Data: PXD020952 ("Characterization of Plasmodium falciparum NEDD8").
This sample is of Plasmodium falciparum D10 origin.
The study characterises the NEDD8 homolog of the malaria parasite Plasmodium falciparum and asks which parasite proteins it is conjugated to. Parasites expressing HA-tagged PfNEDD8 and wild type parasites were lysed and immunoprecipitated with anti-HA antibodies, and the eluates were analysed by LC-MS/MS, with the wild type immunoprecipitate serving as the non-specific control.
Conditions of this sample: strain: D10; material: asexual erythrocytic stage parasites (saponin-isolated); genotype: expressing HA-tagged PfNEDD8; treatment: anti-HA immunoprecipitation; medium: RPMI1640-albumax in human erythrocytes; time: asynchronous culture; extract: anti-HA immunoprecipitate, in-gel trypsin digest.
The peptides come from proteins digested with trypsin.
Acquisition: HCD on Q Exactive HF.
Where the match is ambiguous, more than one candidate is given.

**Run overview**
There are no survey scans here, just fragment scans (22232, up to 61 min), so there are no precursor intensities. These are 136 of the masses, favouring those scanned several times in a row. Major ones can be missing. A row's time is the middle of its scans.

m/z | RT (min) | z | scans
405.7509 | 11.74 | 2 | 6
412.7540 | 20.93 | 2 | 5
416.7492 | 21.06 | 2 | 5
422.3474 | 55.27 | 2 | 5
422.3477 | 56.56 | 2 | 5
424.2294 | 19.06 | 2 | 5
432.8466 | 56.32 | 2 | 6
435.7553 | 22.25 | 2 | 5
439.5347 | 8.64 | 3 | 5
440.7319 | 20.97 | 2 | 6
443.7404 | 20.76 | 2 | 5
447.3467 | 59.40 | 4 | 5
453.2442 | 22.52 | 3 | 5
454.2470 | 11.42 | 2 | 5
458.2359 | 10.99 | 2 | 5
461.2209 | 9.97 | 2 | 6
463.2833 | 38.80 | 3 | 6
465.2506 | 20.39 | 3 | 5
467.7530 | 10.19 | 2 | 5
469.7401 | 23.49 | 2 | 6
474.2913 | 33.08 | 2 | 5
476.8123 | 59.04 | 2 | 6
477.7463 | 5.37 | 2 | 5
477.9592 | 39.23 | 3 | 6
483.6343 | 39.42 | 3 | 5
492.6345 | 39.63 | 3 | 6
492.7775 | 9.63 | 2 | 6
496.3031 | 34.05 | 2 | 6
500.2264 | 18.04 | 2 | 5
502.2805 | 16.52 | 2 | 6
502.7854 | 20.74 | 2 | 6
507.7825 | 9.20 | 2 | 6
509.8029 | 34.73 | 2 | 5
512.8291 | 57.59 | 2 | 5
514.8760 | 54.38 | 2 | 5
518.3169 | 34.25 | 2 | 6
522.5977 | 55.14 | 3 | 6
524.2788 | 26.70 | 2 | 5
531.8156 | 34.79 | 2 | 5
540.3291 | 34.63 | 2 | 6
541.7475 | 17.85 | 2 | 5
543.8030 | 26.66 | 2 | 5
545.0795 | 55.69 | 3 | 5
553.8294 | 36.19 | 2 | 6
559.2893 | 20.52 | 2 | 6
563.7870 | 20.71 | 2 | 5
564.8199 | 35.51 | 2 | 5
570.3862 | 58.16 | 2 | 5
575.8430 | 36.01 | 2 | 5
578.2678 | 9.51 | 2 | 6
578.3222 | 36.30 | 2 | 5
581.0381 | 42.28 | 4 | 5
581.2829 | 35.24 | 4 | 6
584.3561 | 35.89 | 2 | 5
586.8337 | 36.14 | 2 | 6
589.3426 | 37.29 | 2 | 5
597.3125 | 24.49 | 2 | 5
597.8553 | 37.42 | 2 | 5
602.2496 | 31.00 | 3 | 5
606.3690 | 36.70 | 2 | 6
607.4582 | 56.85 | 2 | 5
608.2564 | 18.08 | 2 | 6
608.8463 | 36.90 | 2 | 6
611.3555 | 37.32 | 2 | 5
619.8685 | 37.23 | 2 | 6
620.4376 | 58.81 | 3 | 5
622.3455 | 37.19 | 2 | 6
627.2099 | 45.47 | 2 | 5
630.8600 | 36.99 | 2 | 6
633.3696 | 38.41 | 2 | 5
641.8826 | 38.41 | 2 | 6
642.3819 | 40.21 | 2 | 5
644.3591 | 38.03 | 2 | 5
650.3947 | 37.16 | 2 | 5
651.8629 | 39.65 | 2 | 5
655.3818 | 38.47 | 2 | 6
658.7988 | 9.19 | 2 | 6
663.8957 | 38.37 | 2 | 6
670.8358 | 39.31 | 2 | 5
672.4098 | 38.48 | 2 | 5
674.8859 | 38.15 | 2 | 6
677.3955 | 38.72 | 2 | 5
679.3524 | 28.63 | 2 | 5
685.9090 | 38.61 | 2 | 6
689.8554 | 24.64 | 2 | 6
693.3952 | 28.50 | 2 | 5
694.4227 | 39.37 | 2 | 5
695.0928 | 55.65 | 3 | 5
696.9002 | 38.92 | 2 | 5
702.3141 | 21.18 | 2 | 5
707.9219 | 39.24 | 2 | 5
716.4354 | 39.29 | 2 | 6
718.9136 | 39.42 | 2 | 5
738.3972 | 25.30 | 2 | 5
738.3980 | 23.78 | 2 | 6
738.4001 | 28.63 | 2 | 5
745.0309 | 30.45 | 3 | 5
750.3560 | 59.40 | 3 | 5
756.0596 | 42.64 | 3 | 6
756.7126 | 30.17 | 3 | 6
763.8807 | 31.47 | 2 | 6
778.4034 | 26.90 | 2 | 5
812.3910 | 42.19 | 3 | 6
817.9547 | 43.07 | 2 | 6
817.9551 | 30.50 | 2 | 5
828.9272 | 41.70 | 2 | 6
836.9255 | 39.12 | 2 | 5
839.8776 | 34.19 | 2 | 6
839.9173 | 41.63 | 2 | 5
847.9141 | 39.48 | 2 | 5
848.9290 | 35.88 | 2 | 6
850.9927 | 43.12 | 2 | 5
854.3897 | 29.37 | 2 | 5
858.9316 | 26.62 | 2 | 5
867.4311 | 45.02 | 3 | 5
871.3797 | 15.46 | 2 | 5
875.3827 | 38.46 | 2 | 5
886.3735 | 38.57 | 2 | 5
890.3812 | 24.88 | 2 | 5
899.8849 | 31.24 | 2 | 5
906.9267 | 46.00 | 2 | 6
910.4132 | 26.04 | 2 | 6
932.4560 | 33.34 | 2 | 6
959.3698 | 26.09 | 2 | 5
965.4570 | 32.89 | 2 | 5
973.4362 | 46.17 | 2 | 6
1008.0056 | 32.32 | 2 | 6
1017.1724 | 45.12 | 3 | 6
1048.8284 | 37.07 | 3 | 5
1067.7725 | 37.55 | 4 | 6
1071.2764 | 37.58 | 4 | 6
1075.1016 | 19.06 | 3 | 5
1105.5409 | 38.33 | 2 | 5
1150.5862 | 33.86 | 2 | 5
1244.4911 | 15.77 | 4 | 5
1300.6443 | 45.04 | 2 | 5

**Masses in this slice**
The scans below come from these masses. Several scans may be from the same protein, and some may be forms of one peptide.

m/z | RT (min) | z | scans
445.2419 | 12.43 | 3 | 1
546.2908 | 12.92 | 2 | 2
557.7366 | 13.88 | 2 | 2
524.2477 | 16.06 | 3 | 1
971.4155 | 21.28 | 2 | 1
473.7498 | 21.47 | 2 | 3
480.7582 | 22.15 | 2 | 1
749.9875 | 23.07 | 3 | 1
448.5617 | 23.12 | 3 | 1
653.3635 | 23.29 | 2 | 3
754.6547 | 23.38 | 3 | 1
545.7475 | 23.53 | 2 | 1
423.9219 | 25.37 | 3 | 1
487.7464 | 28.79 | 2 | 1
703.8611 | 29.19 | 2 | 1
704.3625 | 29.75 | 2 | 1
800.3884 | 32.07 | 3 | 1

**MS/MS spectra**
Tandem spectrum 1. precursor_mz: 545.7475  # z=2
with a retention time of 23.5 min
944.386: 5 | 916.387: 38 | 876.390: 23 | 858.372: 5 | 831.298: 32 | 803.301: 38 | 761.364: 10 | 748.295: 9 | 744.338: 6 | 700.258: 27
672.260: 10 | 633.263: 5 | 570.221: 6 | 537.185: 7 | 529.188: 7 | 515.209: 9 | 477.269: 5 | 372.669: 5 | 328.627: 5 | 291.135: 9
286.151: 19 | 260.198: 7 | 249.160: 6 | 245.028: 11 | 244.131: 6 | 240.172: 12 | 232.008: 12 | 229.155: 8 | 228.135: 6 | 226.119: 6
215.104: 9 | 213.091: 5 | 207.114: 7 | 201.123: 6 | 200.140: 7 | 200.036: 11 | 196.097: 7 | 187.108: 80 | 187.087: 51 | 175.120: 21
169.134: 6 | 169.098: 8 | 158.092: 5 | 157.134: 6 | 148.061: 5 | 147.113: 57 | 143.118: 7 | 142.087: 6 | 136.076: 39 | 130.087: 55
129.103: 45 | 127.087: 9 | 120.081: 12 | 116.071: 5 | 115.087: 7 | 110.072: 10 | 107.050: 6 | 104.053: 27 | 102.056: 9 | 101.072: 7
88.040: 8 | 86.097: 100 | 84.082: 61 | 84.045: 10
Marked peaks: no ion series assigned
Peptide call: unassigned

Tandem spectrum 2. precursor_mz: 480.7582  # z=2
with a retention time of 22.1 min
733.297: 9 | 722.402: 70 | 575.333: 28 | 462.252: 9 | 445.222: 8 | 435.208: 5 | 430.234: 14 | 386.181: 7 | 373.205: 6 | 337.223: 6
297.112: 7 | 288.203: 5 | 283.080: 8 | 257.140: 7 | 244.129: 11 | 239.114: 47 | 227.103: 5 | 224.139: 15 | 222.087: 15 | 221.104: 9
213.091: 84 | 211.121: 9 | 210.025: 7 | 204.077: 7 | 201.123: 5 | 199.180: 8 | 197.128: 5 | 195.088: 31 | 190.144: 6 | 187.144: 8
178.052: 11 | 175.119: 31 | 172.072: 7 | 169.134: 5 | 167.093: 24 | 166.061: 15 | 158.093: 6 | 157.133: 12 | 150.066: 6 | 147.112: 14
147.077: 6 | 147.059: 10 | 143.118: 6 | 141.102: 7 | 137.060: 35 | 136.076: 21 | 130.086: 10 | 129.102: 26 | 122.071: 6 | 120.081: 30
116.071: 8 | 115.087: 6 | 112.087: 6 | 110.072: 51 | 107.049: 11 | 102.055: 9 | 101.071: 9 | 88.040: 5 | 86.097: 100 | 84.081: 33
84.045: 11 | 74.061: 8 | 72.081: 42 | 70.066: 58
Marked peaks:
y1: 175.119
y2: 288.203
y3: 462.252
y4: 575.333
y5: 722.402
y6++: 430.234
b2: 239.114
b3: 386.181
y1-NH3: 158.093
y3-NH3: 445.222
b2-H2O: 221.104
a1: 74.061
a2: 211.121
FLC[Propionamide] internal: 435.208
Imm-L/I: 86.097
Imm-H: 110.072
Imm-R-NH3: 112.087
Imm-F: 120.081
Peptide call: THFLC[Propionamide]LR (0.90)
From: Ribosomal protein L37 (PF3D7_0706400, C0H4L5)

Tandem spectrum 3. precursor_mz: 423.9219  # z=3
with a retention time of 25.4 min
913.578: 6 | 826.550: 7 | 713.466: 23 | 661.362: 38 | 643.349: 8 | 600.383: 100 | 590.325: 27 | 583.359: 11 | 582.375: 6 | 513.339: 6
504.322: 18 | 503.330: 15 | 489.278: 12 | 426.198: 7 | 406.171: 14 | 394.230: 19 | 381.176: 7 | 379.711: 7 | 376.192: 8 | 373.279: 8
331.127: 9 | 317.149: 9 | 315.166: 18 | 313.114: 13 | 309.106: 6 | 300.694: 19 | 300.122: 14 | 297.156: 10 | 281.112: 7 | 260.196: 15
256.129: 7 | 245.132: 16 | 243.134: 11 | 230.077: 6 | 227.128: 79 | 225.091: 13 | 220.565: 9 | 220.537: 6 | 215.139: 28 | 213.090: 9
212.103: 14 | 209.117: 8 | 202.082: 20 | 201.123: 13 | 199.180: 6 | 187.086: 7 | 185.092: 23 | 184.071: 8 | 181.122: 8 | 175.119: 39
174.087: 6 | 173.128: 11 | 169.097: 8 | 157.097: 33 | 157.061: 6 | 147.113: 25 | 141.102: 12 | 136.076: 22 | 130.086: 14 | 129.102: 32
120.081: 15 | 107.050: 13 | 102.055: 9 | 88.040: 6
Marked peaks:
y1: 175.119
y4: 503.330
y5: 600.383
y5++: 300.694
y6: 713.466
y7: 826.550
y8: 913.578
b2: 243.134
y5-H2O: 582.375
y5-NH3: 583.359
b4-H2O: 426.198
a2: 215.139
NSL-H2O internal: 297.156
ENS-H2O internal: 313.114
NSL internal: 315.166
ENS internal: 331.127
Imm-E: 102.055
Peptide call: IENSLLPSLKR (0.99)
From: 60S ribosomal protein L38 (PF3D7_1130100, Q8II62)

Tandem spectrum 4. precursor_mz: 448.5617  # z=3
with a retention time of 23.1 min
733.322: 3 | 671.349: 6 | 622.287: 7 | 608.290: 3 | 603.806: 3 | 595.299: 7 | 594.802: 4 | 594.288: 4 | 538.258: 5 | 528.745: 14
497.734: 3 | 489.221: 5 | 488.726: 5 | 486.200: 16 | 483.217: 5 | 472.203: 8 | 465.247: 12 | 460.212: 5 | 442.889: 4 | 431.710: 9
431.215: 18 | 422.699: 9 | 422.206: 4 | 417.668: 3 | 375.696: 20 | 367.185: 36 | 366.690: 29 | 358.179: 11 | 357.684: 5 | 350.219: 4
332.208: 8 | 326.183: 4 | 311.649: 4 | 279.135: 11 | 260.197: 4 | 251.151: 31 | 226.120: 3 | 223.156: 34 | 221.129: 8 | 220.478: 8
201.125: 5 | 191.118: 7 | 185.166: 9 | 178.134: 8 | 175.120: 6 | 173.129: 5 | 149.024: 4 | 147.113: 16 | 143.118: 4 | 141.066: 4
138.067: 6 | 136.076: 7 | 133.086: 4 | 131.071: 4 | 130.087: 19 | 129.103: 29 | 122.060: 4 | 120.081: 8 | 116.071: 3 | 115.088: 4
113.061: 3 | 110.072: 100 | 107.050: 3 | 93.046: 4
Marked peaks: no ion series assigned
Peptide call: unknown

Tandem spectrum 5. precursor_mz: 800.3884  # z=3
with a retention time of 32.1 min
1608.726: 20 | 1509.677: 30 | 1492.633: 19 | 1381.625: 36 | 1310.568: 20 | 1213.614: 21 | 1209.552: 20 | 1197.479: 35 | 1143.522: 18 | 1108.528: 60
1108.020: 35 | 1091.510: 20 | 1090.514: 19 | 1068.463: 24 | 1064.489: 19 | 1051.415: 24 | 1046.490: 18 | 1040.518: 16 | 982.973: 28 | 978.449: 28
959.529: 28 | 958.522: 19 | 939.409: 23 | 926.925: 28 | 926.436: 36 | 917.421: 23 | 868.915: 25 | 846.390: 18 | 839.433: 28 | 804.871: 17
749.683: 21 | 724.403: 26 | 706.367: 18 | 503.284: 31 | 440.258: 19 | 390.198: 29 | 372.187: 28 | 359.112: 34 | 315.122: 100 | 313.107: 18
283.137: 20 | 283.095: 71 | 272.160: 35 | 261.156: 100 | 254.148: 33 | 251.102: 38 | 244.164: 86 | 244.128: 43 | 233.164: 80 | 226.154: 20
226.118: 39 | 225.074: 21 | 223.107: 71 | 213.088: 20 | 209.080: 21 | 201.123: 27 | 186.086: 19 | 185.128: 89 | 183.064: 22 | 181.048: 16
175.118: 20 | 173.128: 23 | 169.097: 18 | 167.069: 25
Marked peaks:
y2: 261.156
y3: 390.198
y4: 503.284
y8: 939.409
y9: 1068.463
y10: 1197.479
y11: 1310.568
y12: 1381.625
y13: 1509.677
y14: 1608.726
y14++: 804.871
y15++: 868.915
y16++: 926.436
y17++: 982.973
y19++: 1108.020
b2: 185.128
b3: 272.160
y2-NH3: 244.128
y3-H2O: 372.187
y9-NH3: 1051.415
y13-NH3: 1492.633
y16-H2O++: 917.421
b3-H2O: 254.148
a3: 244.164
AN internal: 186.086
SY-CO internal: 223.107
SY internal: 251.102
y19++ M+1: 1108.528
Peptide call: LASYLDKVQALEEANNDLENK plus a sodium ion in place of a proton (+21.982 Da), site not determined (0.90)

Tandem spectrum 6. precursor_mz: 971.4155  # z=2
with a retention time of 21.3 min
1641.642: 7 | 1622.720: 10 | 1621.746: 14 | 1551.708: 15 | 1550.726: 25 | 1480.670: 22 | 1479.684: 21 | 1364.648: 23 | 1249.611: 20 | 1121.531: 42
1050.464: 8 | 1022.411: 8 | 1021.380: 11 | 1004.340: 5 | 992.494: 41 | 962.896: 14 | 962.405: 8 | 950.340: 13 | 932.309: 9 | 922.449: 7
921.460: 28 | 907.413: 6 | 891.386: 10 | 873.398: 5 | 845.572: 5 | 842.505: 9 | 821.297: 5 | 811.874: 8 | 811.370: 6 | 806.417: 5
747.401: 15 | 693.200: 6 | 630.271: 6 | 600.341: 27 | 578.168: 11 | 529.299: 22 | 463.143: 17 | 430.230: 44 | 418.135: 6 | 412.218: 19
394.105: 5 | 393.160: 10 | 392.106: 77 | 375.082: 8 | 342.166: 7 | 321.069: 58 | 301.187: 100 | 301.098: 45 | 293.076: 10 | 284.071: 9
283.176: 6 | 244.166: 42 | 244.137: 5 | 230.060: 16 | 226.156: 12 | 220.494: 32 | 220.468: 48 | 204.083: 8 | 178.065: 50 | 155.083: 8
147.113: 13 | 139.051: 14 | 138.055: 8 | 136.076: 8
Marked peaks:
y1: 147.113
y2: 244.166
y3: 301.187
y4: 430.230
y5: 529.299
y6: 600.341
y7: 747.401
y8: 921.460
y9: 992.494
y10: 1121.531
y11: 1249.611
y12: 1364.648
y13: 1479.684
y14: 1550.726
y15: 1621.746
y15++: 811.370
y16++: 891.386
b2: 321.069
b3: 392.106
b4: 463.143
b5: 578.168
b6: 693.200
b7: 821.297
b8: 950.340
b9: 1021.380
b14: 1641.642
y2-H2O: 226.156
y3-H2O: 283.176
y4-H2O: 412.218
b8-H2O: 932.309
b9-NH3: 1004.340
a2: 293.076
precursor-H2O++: 962.405
precursor-NH3++: 962.896
GP internal: 155.083
AC[Propionamide]F internal: 393.160
y15++ M+1: 811.874
Peptide call: C[Carbamidomethyl]C[Carbamidomethyl]AADDKEAC[Propionamide]FAVEGPK (0.90)
From: Albumin (ALB, P02769, Bos taurus), a common contaminant

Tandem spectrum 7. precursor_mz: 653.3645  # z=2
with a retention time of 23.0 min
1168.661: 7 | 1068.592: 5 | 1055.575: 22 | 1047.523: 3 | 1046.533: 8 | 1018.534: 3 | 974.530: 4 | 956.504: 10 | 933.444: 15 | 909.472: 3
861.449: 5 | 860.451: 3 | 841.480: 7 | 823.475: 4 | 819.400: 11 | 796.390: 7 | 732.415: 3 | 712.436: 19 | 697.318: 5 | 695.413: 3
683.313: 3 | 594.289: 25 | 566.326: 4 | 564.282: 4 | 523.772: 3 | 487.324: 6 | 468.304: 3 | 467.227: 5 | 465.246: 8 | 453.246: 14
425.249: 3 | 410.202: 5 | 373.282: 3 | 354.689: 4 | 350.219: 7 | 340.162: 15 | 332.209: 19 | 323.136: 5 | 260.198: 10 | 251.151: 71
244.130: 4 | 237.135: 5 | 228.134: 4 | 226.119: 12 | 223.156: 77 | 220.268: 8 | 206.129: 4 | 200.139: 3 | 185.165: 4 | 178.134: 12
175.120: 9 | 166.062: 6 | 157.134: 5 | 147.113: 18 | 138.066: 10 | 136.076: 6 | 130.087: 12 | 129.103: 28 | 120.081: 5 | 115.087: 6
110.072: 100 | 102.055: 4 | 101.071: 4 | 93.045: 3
Marked peaks:
y1: 147.113
y2: 260.198
y3: 373.282
y4: 487.324
y6: 712.436
y7: 841.480
y8: 956.504
y9: 1055.575
y10: 1168.661
b2: 251.151
b3: 350.219
b4: 465.246
b5: 594.289
b7: 819.400
b7++: 410.202
b8: 933.444
b8++: 467.227
b9: 1046.533
b9++: 523.772
y1-H2O: 129.103
y1-NH3: 130.087
y6-NH3: 695.413
y7-H2O: 823.475
b3-H2O: 332.209
a2: 223.156
a9: 1018.534
NL-CO internal: 200.139
PQ internal: 226.119
NL internal: 228.134
PQN internal: 340.162
PQNL internal: 453.246
Imm-Q: 101.071
Imm-E: 102.055
Imm-H: 110.072
Peptide call: HLVDEPQNLIK (0.99)
From: Albumin (ALB, P02769, Bos taurus), a common contaminant

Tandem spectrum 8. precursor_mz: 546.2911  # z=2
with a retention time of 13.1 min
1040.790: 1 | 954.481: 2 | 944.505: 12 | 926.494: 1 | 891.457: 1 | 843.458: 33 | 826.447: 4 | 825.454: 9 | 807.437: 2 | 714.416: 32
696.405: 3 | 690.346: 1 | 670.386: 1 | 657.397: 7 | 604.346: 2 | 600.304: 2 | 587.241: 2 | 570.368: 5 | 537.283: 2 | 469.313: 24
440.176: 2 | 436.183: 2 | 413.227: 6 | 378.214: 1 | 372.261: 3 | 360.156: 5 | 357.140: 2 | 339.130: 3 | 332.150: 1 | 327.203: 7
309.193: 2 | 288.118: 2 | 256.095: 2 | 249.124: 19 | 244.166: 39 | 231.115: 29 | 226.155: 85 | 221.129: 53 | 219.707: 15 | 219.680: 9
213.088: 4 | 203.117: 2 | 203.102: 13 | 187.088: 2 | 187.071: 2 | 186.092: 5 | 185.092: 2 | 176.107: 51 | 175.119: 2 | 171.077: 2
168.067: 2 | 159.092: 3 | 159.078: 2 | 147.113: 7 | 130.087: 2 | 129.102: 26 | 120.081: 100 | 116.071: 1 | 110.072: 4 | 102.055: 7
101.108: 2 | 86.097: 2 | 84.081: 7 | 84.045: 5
Marked peaks:
y1: 147.113
y2: 244.166
y3: 372.261
y4: 469.313
y6: 657.397
y7: 714.416
y8: 843.458
y9: 944.505
b2: 249.124
y1-H2O: 129.102
y1-NH3: 130.087
y2-H2O: 226.155
y7-H2O: 696.405
y8-H2O: 825.454
y8-H2O++: 413.227
y9-H2O: 926.494
b2-H2O: 231.115
b3-H2O: 360.156
a2: 221.129
precursor-H2O++: 537.283
EG-CO internal: 159.078
EG internal: 187.071
TEG internal: 288.118
TPK-H2O internal: 309.193
TPK internal: 327.203
Imm-E-H2O: 84.045
Imm-K-NH3: 84.081
Imm-K: 101.108
Imm-E: 102.055
Imm-F: 120.081
Peptide call: FTEGSTPKPK (0.99)
From: Ribosomal protein L37 (PF3D7_0706400, C0H4L5)

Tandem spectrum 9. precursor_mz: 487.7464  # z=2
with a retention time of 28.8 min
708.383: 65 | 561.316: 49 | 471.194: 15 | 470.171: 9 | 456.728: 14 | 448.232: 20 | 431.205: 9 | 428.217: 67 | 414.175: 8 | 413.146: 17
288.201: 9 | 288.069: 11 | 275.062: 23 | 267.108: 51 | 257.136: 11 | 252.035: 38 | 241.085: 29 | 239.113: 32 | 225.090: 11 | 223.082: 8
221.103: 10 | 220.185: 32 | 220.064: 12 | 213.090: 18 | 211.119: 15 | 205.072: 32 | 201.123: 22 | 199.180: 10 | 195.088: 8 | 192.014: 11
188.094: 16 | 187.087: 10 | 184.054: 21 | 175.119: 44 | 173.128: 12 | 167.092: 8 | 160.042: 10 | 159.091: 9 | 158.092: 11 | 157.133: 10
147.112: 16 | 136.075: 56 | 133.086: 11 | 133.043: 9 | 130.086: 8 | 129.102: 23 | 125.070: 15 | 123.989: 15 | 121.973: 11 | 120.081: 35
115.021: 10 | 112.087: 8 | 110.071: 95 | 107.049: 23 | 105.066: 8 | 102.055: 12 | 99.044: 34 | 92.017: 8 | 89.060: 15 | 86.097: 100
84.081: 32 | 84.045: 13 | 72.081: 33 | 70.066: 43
Marked peaks:
y1: 175.119
y2: 288.201
y3: 448.232
y4: 561.316
y5: 708.383
b2: 267.108
b3: 414.175
y1-NH3: 158.092
y3-NH3: 431.205
a1: 102.055
a2: 239.113
Imm-L/I: 86.097
Imm-H: 110.071
Imm-R-NH3: 112.087
Imm-F: 120.081
Imm-C(cam): 133.043
Peptide call: [Formyl]-THFLC[Carbamidomethyl]LR (0.50) / T[Formyl]HFLC[Carbamidomethyl]LR (0.35)
Same sequence; the site is what is uncertain.
From: Ribosomal protein L37 (PF3D7_0706400, C0H4L5), if the peptide is right

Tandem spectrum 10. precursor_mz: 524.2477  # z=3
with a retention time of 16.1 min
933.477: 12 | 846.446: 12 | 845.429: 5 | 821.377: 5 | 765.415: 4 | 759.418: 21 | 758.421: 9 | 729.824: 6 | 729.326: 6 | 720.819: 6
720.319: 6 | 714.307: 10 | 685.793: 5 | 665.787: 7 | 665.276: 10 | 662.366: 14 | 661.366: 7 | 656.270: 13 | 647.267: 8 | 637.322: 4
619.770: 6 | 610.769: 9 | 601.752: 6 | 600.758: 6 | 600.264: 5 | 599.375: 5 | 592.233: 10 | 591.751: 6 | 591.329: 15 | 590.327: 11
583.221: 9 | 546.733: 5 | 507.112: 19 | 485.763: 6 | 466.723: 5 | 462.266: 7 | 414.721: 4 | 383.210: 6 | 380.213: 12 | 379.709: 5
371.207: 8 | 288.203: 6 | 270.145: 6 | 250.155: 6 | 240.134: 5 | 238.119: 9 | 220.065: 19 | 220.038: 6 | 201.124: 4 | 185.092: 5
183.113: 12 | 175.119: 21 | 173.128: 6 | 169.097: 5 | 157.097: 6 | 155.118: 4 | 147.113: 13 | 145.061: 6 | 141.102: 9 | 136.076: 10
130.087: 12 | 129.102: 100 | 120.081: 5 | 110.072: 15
Marked peaks: no ion series assigned
Peptide call: no peptide assigned

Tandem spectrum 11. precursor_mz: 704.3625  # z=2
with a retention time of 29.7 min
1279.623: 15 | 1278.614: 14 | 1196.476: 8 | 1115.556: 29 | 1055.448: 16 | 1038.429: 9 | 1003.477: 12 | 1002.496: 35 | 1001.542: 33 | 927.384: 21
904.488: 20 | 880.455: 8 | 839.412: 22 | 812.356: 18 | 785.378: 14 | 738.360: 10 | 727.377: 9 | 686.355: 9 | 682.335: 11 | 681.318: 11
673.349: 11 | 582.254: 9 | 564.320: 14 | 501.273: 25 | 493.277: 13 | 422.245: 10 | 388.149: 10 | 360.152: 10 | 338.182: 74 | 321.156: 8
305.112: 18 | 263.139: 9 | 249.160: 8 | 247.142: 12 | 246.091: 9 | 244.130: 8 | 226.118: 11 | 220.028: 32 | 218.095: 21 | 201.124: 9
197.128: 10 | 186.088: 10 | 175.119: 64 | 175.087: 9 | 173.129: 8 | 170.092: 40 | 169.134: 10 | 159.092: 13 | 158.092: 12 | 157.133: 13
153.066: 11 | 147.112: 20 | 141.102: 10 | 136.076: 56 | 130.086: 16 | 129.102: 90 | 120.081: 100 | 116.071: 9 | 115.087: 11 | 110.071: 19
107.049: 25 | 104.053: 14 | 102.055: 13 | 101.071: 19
Marked peaks:
y1: 175.119
y6: 738.360
y7: 839.412
y9: 1115.556
y10: 1278.614
y1-NH3: 158.092
Imm-M: 104.053
Imm-F: 120.081
Imm-Y: 136.076
y10 M+1: 1279.623
Peptide call: KYLYTMVFADR as its M+1 isotope (0.99)
From: 60S ribosomal protein L38 (PF3D7_1130100, Q8II62)

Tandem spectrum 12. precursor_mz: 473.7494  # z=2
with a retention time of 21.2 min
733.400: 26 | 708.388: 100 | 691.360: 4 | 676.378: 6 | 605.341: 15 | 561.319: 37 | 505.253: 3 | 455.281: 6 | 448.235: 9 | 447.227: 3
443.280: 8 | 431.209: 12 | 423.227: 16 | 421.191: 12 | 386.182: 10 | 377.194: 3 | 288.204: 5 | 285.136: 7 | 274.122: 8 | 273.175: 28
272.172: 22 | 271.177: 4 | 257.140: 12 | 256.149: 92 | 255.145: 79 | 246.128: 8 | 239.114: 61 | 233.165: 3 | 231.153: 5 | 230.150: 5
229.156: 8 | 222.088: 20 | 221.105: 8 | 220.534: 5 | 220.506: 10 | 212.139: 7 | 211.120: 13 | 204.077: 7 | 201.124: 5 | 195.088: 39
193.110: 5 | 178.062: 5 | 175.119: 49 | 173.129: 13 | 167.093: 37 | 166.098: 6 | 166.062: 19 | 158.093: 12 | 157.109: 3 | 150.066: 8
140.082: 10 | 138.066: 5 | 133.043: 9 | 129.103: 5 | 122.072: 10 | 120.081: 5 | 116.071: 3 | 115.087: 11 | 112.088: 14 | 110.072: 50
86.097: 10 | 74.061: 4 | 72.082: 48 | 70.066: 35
Against scan 2, the neutral mass is about 14.02 Da lighter. Recurring here: scan 2's b2, b3, y1 and y2. Moved by the same mass, divided by the ion's charge: that scan's y3 to 448.235, y4 to 561.319, y5 to 708.388, y6++ to 423.227.
Marked peaks:
y1: 175.119
y2: 288.204
y3: 448.235
y4: 561.319
y5: 708.388
y6++: 423.227
b2: 239.114
b3: 386.182
y1-H2O: 157.109
y1-NH3: 158.093
y2-NH3: 271.177
y3-NH3: 431.209
y5-NH3: 691.360
b2-H2O: 221.105
a1: 74.061
a2: 211.120
FLC[Carbamidomethyl] internal: 421.191
Imm-L/I: 86.097
Imm-H: 110.072
Imm-R-NH3: 112.088
Imm-F: 120.081
Imm-C(cam): 133.043
Peptide call: THFLC[Carbamidomethyl]LR (0.99)
From: Ribosomal protein L37 (PF3D7_0706400, C0H4L5)

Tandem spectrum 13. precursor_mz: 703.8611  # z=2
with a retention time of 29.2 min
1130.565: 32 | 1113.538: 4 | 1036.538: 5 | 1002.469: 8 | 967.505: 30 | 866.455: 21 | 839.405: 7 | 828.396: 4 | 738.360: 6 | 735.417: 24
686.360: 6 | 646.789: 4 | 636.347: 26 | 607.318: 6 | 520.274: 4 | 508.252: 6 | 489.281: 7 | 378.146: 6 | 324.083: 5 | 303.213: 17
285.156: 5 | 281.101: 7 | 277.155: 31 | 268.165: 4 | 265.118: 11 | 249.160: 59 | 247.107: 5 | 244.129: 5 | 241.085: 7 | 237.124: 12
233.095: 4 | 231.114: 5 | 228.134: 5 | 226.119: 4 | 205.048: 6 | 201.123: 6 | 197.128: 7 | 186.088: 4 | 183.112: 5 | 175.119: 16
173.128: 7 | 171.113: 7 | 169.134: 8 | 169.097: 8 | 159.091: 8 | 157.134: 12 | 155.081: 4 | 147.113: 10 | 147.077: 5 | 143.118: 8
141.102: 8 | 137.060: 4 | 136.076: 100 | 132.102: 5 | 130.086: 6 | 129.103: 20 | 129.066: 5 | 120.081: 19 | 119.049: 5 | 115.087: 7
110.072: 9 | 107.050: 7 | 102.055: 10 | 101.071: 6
Marked peaks:
y1: 147.113
y2: 303.213
y4: 489.281
y5: 636.347
y6: 735.417
y7: 866.455
y8: 967.505
y9: 1130.565
b2: 277.155
y1-H2O: 129.103
y1-NH3: 130.086
y9-NH3: 1113.538
a2: 249.160
MV internal: 231.114
TM internal: 233.095
YT-CO internal: 237.124
YT-H2O internal: 247.107
YT internal: 265.118
Imm-F: 120.081
Imm-Y: 136.076
Peptide call: YLYTMVFADRK (0.99)
From: 60S ribosomal protein L38 (PF3D7_1130100, Q8II62)

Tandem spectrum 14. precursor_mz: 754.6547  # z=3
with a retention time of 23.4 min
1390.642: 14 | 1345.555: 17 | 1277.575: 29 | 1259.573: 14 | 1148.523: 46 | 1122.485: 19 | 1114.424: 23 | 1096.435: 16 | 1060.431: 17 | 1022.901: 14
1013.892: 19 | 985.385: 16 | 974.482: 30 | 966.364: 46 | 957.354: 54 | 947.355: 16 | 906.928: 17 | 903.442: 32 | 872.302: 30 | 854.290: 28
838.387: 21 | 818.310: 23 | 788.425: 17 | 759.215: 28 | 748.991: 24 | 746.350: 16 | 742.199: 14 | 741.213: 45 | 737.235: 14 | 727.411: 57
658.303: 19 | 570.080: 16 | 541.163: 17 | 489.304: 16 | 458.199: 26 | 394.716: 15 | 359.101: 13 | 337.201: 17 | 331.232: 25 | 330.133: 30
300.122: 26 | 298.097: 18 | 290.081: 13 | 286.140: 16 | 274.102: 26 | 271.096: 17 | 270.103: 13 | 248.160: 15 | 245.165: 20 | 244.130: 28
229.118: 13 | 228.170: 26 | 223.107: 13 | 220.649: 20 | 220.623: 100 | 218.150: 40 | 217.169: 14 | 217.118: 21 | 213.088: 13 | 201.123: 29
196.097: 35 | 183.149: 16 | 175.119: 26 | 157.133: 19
Marked peaks:
y2: 218.150
y3: 331.232
y6++: 337.201
y7: 788.425
y7++: 394.716
y8: 903.442
y9: 974.482
y10: 1148.523
y11: 1277.575
y12: 1390.642
y15++: 838.387
y16++: 906.928
b2: 290.081
b6: 759.215
b7: 872.302
b8: 985.385
b9: 1114.424
b16++: 966.364
b17++: 1022.901
y2-NH3: 201.123
y11-H2O: 1259.573
b6-H2O: 741.213
b7-H2O: 854.290
b9-H2O: 1096.435
b16-H2O++: 957.354
b17-H2O++: 1013.892
precursor-NH3+++: 748.991
DL internal: 229.118
C[Carbamidomethyl]H-CO internal: 270.103
GDL internal: 286.140
C[Carbamidomethyl]H internal: 298.097
ADDR internal: 458.199
Peptide call: EC[Carbamidomethyl]C[Carbamidomethyl]HGDLLEC[Propionamide]ADDRADLAK (0.90)
From: Albumin (ALB, P02769, Bos taurus), a common contaminant

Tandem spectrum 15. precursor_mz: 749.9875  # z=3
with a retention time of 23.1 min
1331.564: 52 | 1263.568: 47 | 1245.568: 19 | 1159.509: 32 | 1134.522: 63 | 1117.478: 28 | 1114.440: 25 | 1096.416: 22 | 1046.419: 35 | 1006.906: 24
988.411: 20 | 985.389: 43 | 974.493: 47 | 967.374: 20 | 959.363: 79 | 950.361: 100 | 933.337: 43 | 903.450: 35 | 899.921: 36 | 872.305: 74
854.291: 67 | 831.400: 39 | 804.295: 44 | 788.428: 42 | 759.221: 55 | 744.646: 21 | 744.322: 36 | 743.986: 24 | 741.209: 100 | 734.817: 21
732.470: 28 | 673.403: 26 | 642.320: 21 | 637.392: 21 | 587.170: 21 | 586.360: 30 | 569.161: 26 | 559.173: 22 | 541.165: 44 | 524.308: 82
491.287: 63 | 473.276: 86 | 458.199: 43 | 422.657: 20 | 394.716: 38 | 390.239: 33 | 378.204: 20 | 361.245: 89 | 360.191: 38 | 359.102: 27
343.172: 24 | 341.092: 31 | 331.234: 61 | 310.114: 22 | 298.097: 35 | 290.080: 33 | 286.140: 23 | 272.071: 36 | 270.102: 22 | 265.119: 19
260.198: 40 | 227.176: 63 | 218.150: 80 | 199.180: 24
Compared with scan 14, this peptide measures about 14.00 Da lighter. Recurring here: scan 14's b8, b9, y2, y3, y7, y7++, y8 and y9. Shifted by that mass, divided by the ion's charge: that scan's b16++ to 959.363, y10 to 1134.522, y11 to 1263.568, y15++ to 831.400, y16++ to 899.921.
Marked peaks:
y2: 218.150
y3: 331.234
y6: 673.403
y7: 788.428
y7++: 394.716
y8: 903.450
y9: 974.493
y10: 1134.522
y11: 1263.568
y15++: 831.400
y16++: 899.921
b2: 290.080
b4: 587.170
b6: 759.221
b7: 872.305
b8: 985.389
b9: 1114.440
b16++: 959.363
b2-H2O: 272.071
b4-H2O: 569.161
b6-H2O: 741.209
b7-H2O: 854.291
b8-H2O: 967.374
b9-H2O: 1096.416
b16-H2O++: 950.361
b17-H2O++: 1006.906
a4: 559.173
precursor-H2O+++: 743.986
LL-CO internal: 199.180
LL internal: 227.176
C[Carbamidomethyl]H-CO internal: 270.102
GDL internal: 286.140
C[Carbamidomethyl]H internal: 298.097
HGD internal: 310.114
DRA internal: 343.172
ADDR internal: 458.199
precursor-H2O+++ M+1: 744.322
Peptide call: EC[Carbamidomethyl]C[Carbamidomethyl]HGDLLEC[Carbamidomethyl]ADDRADLAK (0.99)
From: Albumin (ALB, P02769, Bos taurus), a common contaminant

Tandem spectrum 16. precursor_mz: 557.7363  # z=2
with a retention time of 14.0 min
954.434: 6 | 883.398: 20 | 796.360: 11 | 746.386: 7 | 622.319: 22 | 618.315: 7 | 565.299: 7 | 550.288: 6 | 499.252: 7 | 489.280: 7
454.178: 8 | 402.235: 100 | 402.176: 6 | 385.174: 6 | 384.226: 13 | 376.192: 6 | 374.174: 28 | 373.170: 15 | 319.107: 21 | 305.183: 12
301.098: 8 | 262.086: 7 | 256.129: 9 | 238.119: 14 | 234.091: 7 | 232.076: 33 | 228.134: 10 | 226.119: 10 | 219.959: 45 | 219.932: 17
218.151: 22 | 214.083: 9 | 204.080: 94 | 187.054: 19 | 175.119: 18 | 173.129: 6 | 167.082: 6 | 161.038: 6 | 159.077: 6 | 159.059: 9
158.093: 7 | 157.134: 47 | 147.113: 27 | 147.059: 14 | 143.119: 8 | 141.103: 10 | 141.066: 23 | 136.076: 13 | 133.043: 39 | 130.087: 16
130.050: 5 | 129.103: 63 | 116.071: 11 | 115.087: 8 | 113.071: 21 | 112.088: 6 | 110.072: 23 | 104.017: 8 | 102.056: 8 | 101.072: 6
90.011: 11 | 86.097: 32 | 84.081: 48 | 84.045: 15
Marked peaks:
y1: 147.113
y2: 218.151
y3: 305.183
y4: 402.235
y5: 565.299
y6: 622.319
y7: 796.360
y8: 883.398
y9: 954.434
b2: 232.076
b3: 319.107
y1-H2O: 129.103
y1-NH3: 130.087
y4-H2O: 384.226
b3-H2O: 301.098
a1: 133.043
a2: 204.080
AS-H2O internal: 141.066
AS internal: 159.077
SC[Propionamide]-CO internal: 234.091
PSA-H2O internal: 238.119
PSA internal: 256.129
SC[Propionamide] internal: 262.086
Imm-K-NH3: 84.081
Imm-Y: 136.076
Peptide call: C[Carbamidomethyl]ASC[Propionamide]GYPSAK (0.90)
From: Ribosomal protein L37 (PF3D7_0706400, C0H4L5)

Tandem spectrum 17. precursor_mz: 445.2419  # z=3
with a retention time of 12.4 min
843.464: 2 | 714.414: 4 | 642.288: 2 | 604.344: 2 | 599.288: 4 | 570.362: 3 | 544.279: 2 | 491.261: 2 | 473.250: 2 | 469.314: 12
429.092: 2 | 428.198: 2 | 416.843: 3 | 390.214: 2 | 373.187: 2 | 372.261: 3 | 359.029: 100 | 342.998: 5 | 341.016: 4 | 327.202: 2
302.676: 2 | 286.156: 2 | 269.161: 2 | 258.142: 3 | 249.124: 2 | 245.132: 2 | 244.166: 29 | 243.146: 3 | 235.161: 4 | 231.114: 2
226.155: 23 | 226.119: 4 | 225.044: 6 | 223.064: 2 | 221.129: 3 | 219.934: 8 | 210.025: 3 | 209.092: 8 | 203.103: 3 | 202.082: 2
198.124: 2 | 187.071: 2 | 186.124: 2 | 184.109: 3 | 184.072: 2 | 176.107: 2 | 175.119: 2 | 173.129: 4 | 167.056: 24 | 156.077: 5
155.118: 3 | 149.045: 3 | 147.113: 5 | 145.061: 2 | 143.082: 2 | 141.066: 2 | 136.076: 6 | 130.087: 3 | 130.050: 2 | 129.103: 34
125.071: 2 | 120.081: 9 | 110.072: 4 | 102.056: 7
Relative to scan 8, the neutral mass is about 242.14 Da heavier. The peaks in common include that scan's y1, y2, y3, y4, y7 and y8. Moved by the same mass: scan 8's b2 to 491.261 (b4 here).
Marked peaks:
y1: 147.113
y2: 244.166
y3: 372.261
y4: 469.314
y4++: 235.161
y5: 570.362
y7: 714.414
y8: 843.464
b2: 243.146
b3: 390.214
b4: 491.261
y1-H2O: 129.103
y1-NH3: 130.087
y2-H2O: 226.155
b2-NH3: 226.119
b3-NH3: 373.187
b4-H2O: 473.250
TPK internal: 327.202
Imm-E: 102.056
Imm-F: 120.081
Peptide call: NKFTEGSTPKPK (0.99)
From: Ribosomal protein L37 (PF3D7_0706400, C0H4L5)

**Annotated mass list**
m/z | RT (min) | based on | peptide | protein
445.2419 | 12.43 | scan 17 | NKFTEGSTPKPK | Ribosomal protein L37 (C0H4L5)
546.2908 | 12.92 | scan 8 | FTEGSTPKPK | Ribosomal protein L37 (C0H4L5)
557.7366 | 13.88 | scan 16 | C[Carbamidomethyl]ASC[Propionamide]GYPSAK | Ribosomal protein L37 (C0H4L5)
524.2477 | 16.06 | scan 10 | unlabelled | -
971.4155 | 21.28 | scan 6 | C[Carbamidomethyl]C[Carbamidomethyl]AADDKEAC[Propionamide]FAVEGPK | ALB of Bos taurus, a contaminant
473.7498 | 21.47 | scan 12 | THFLC[Carbamidomethyl]LR | Ribosomal protein L37 (C0H4L5)
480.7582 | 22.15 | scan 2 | THFLC[Propionamide]LR | Ribosomal protein L37 (C0H4L5)
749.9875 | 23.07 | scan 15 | EC[Carbamidomethyl]C[Carbamidomethyl]HGDLLEC[Carbamidomethyl]ADDRADLAK | ALB of Bos taurus, a contaminant
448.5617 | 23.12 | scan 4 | unlabelled | -
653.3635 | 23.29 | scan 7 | HLVDEPQNLIK | ALB of Bos taurus, a contaminant
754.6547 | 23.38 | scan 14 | EC[Carbamidomethyl]C[Carbamidomethyl]HGDLLEC[Propionamide]ADDRADLAK | ALB of Bos taurus, a contaminant
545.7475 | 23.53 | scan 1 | unlabelled | -
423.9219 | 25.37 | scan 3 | IENSLLPSLKR | 60S ribosomal protein L38 (Q8II62)
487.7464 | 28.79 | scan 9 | [Formyl]-THFLC[Carbamidomethyl]LR (only a guess) | Ribosomal protein L37 (C0H4L5), if the peptide is right
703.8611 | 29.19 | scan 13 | YLYTMVFADRK | 60S ribosomal protein L38 (Q8II62)
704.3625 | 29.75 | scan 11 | KYLYTMVFADR as its M+1 isotope | 60S ribosomal protein L38 (Q8II62)
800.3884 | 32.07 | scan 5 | LASYLDKVQALEEANNDLENK with a sodium ion in place of a proton (+21.982 Da) (unlocalised) | -

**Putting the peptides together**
- Scans 2, 8, 12, 16 and 17: 4 peptides of Ribosomal protein L37 (PF3D7_0706400, C0H4L5). These scans cover residues 18-24, 37-46 and 79-90 of its 92 residues. Scan 9 may belong here too.
- Scans 3, 11 and 13: 3 peptides of 60S ribosomal protein L38 (PF3D7_1130100, Q8II62). These scans cover residues 47-58 and 63-73 of its 87 residues.
- Scans 6, 7, 14 and 15: 3 peptides of Albumin (ALB, P02769, Bos taurus), a common contaminant. These scans cover residues 267-285, 402-412 and 581-597 of its 607 residues.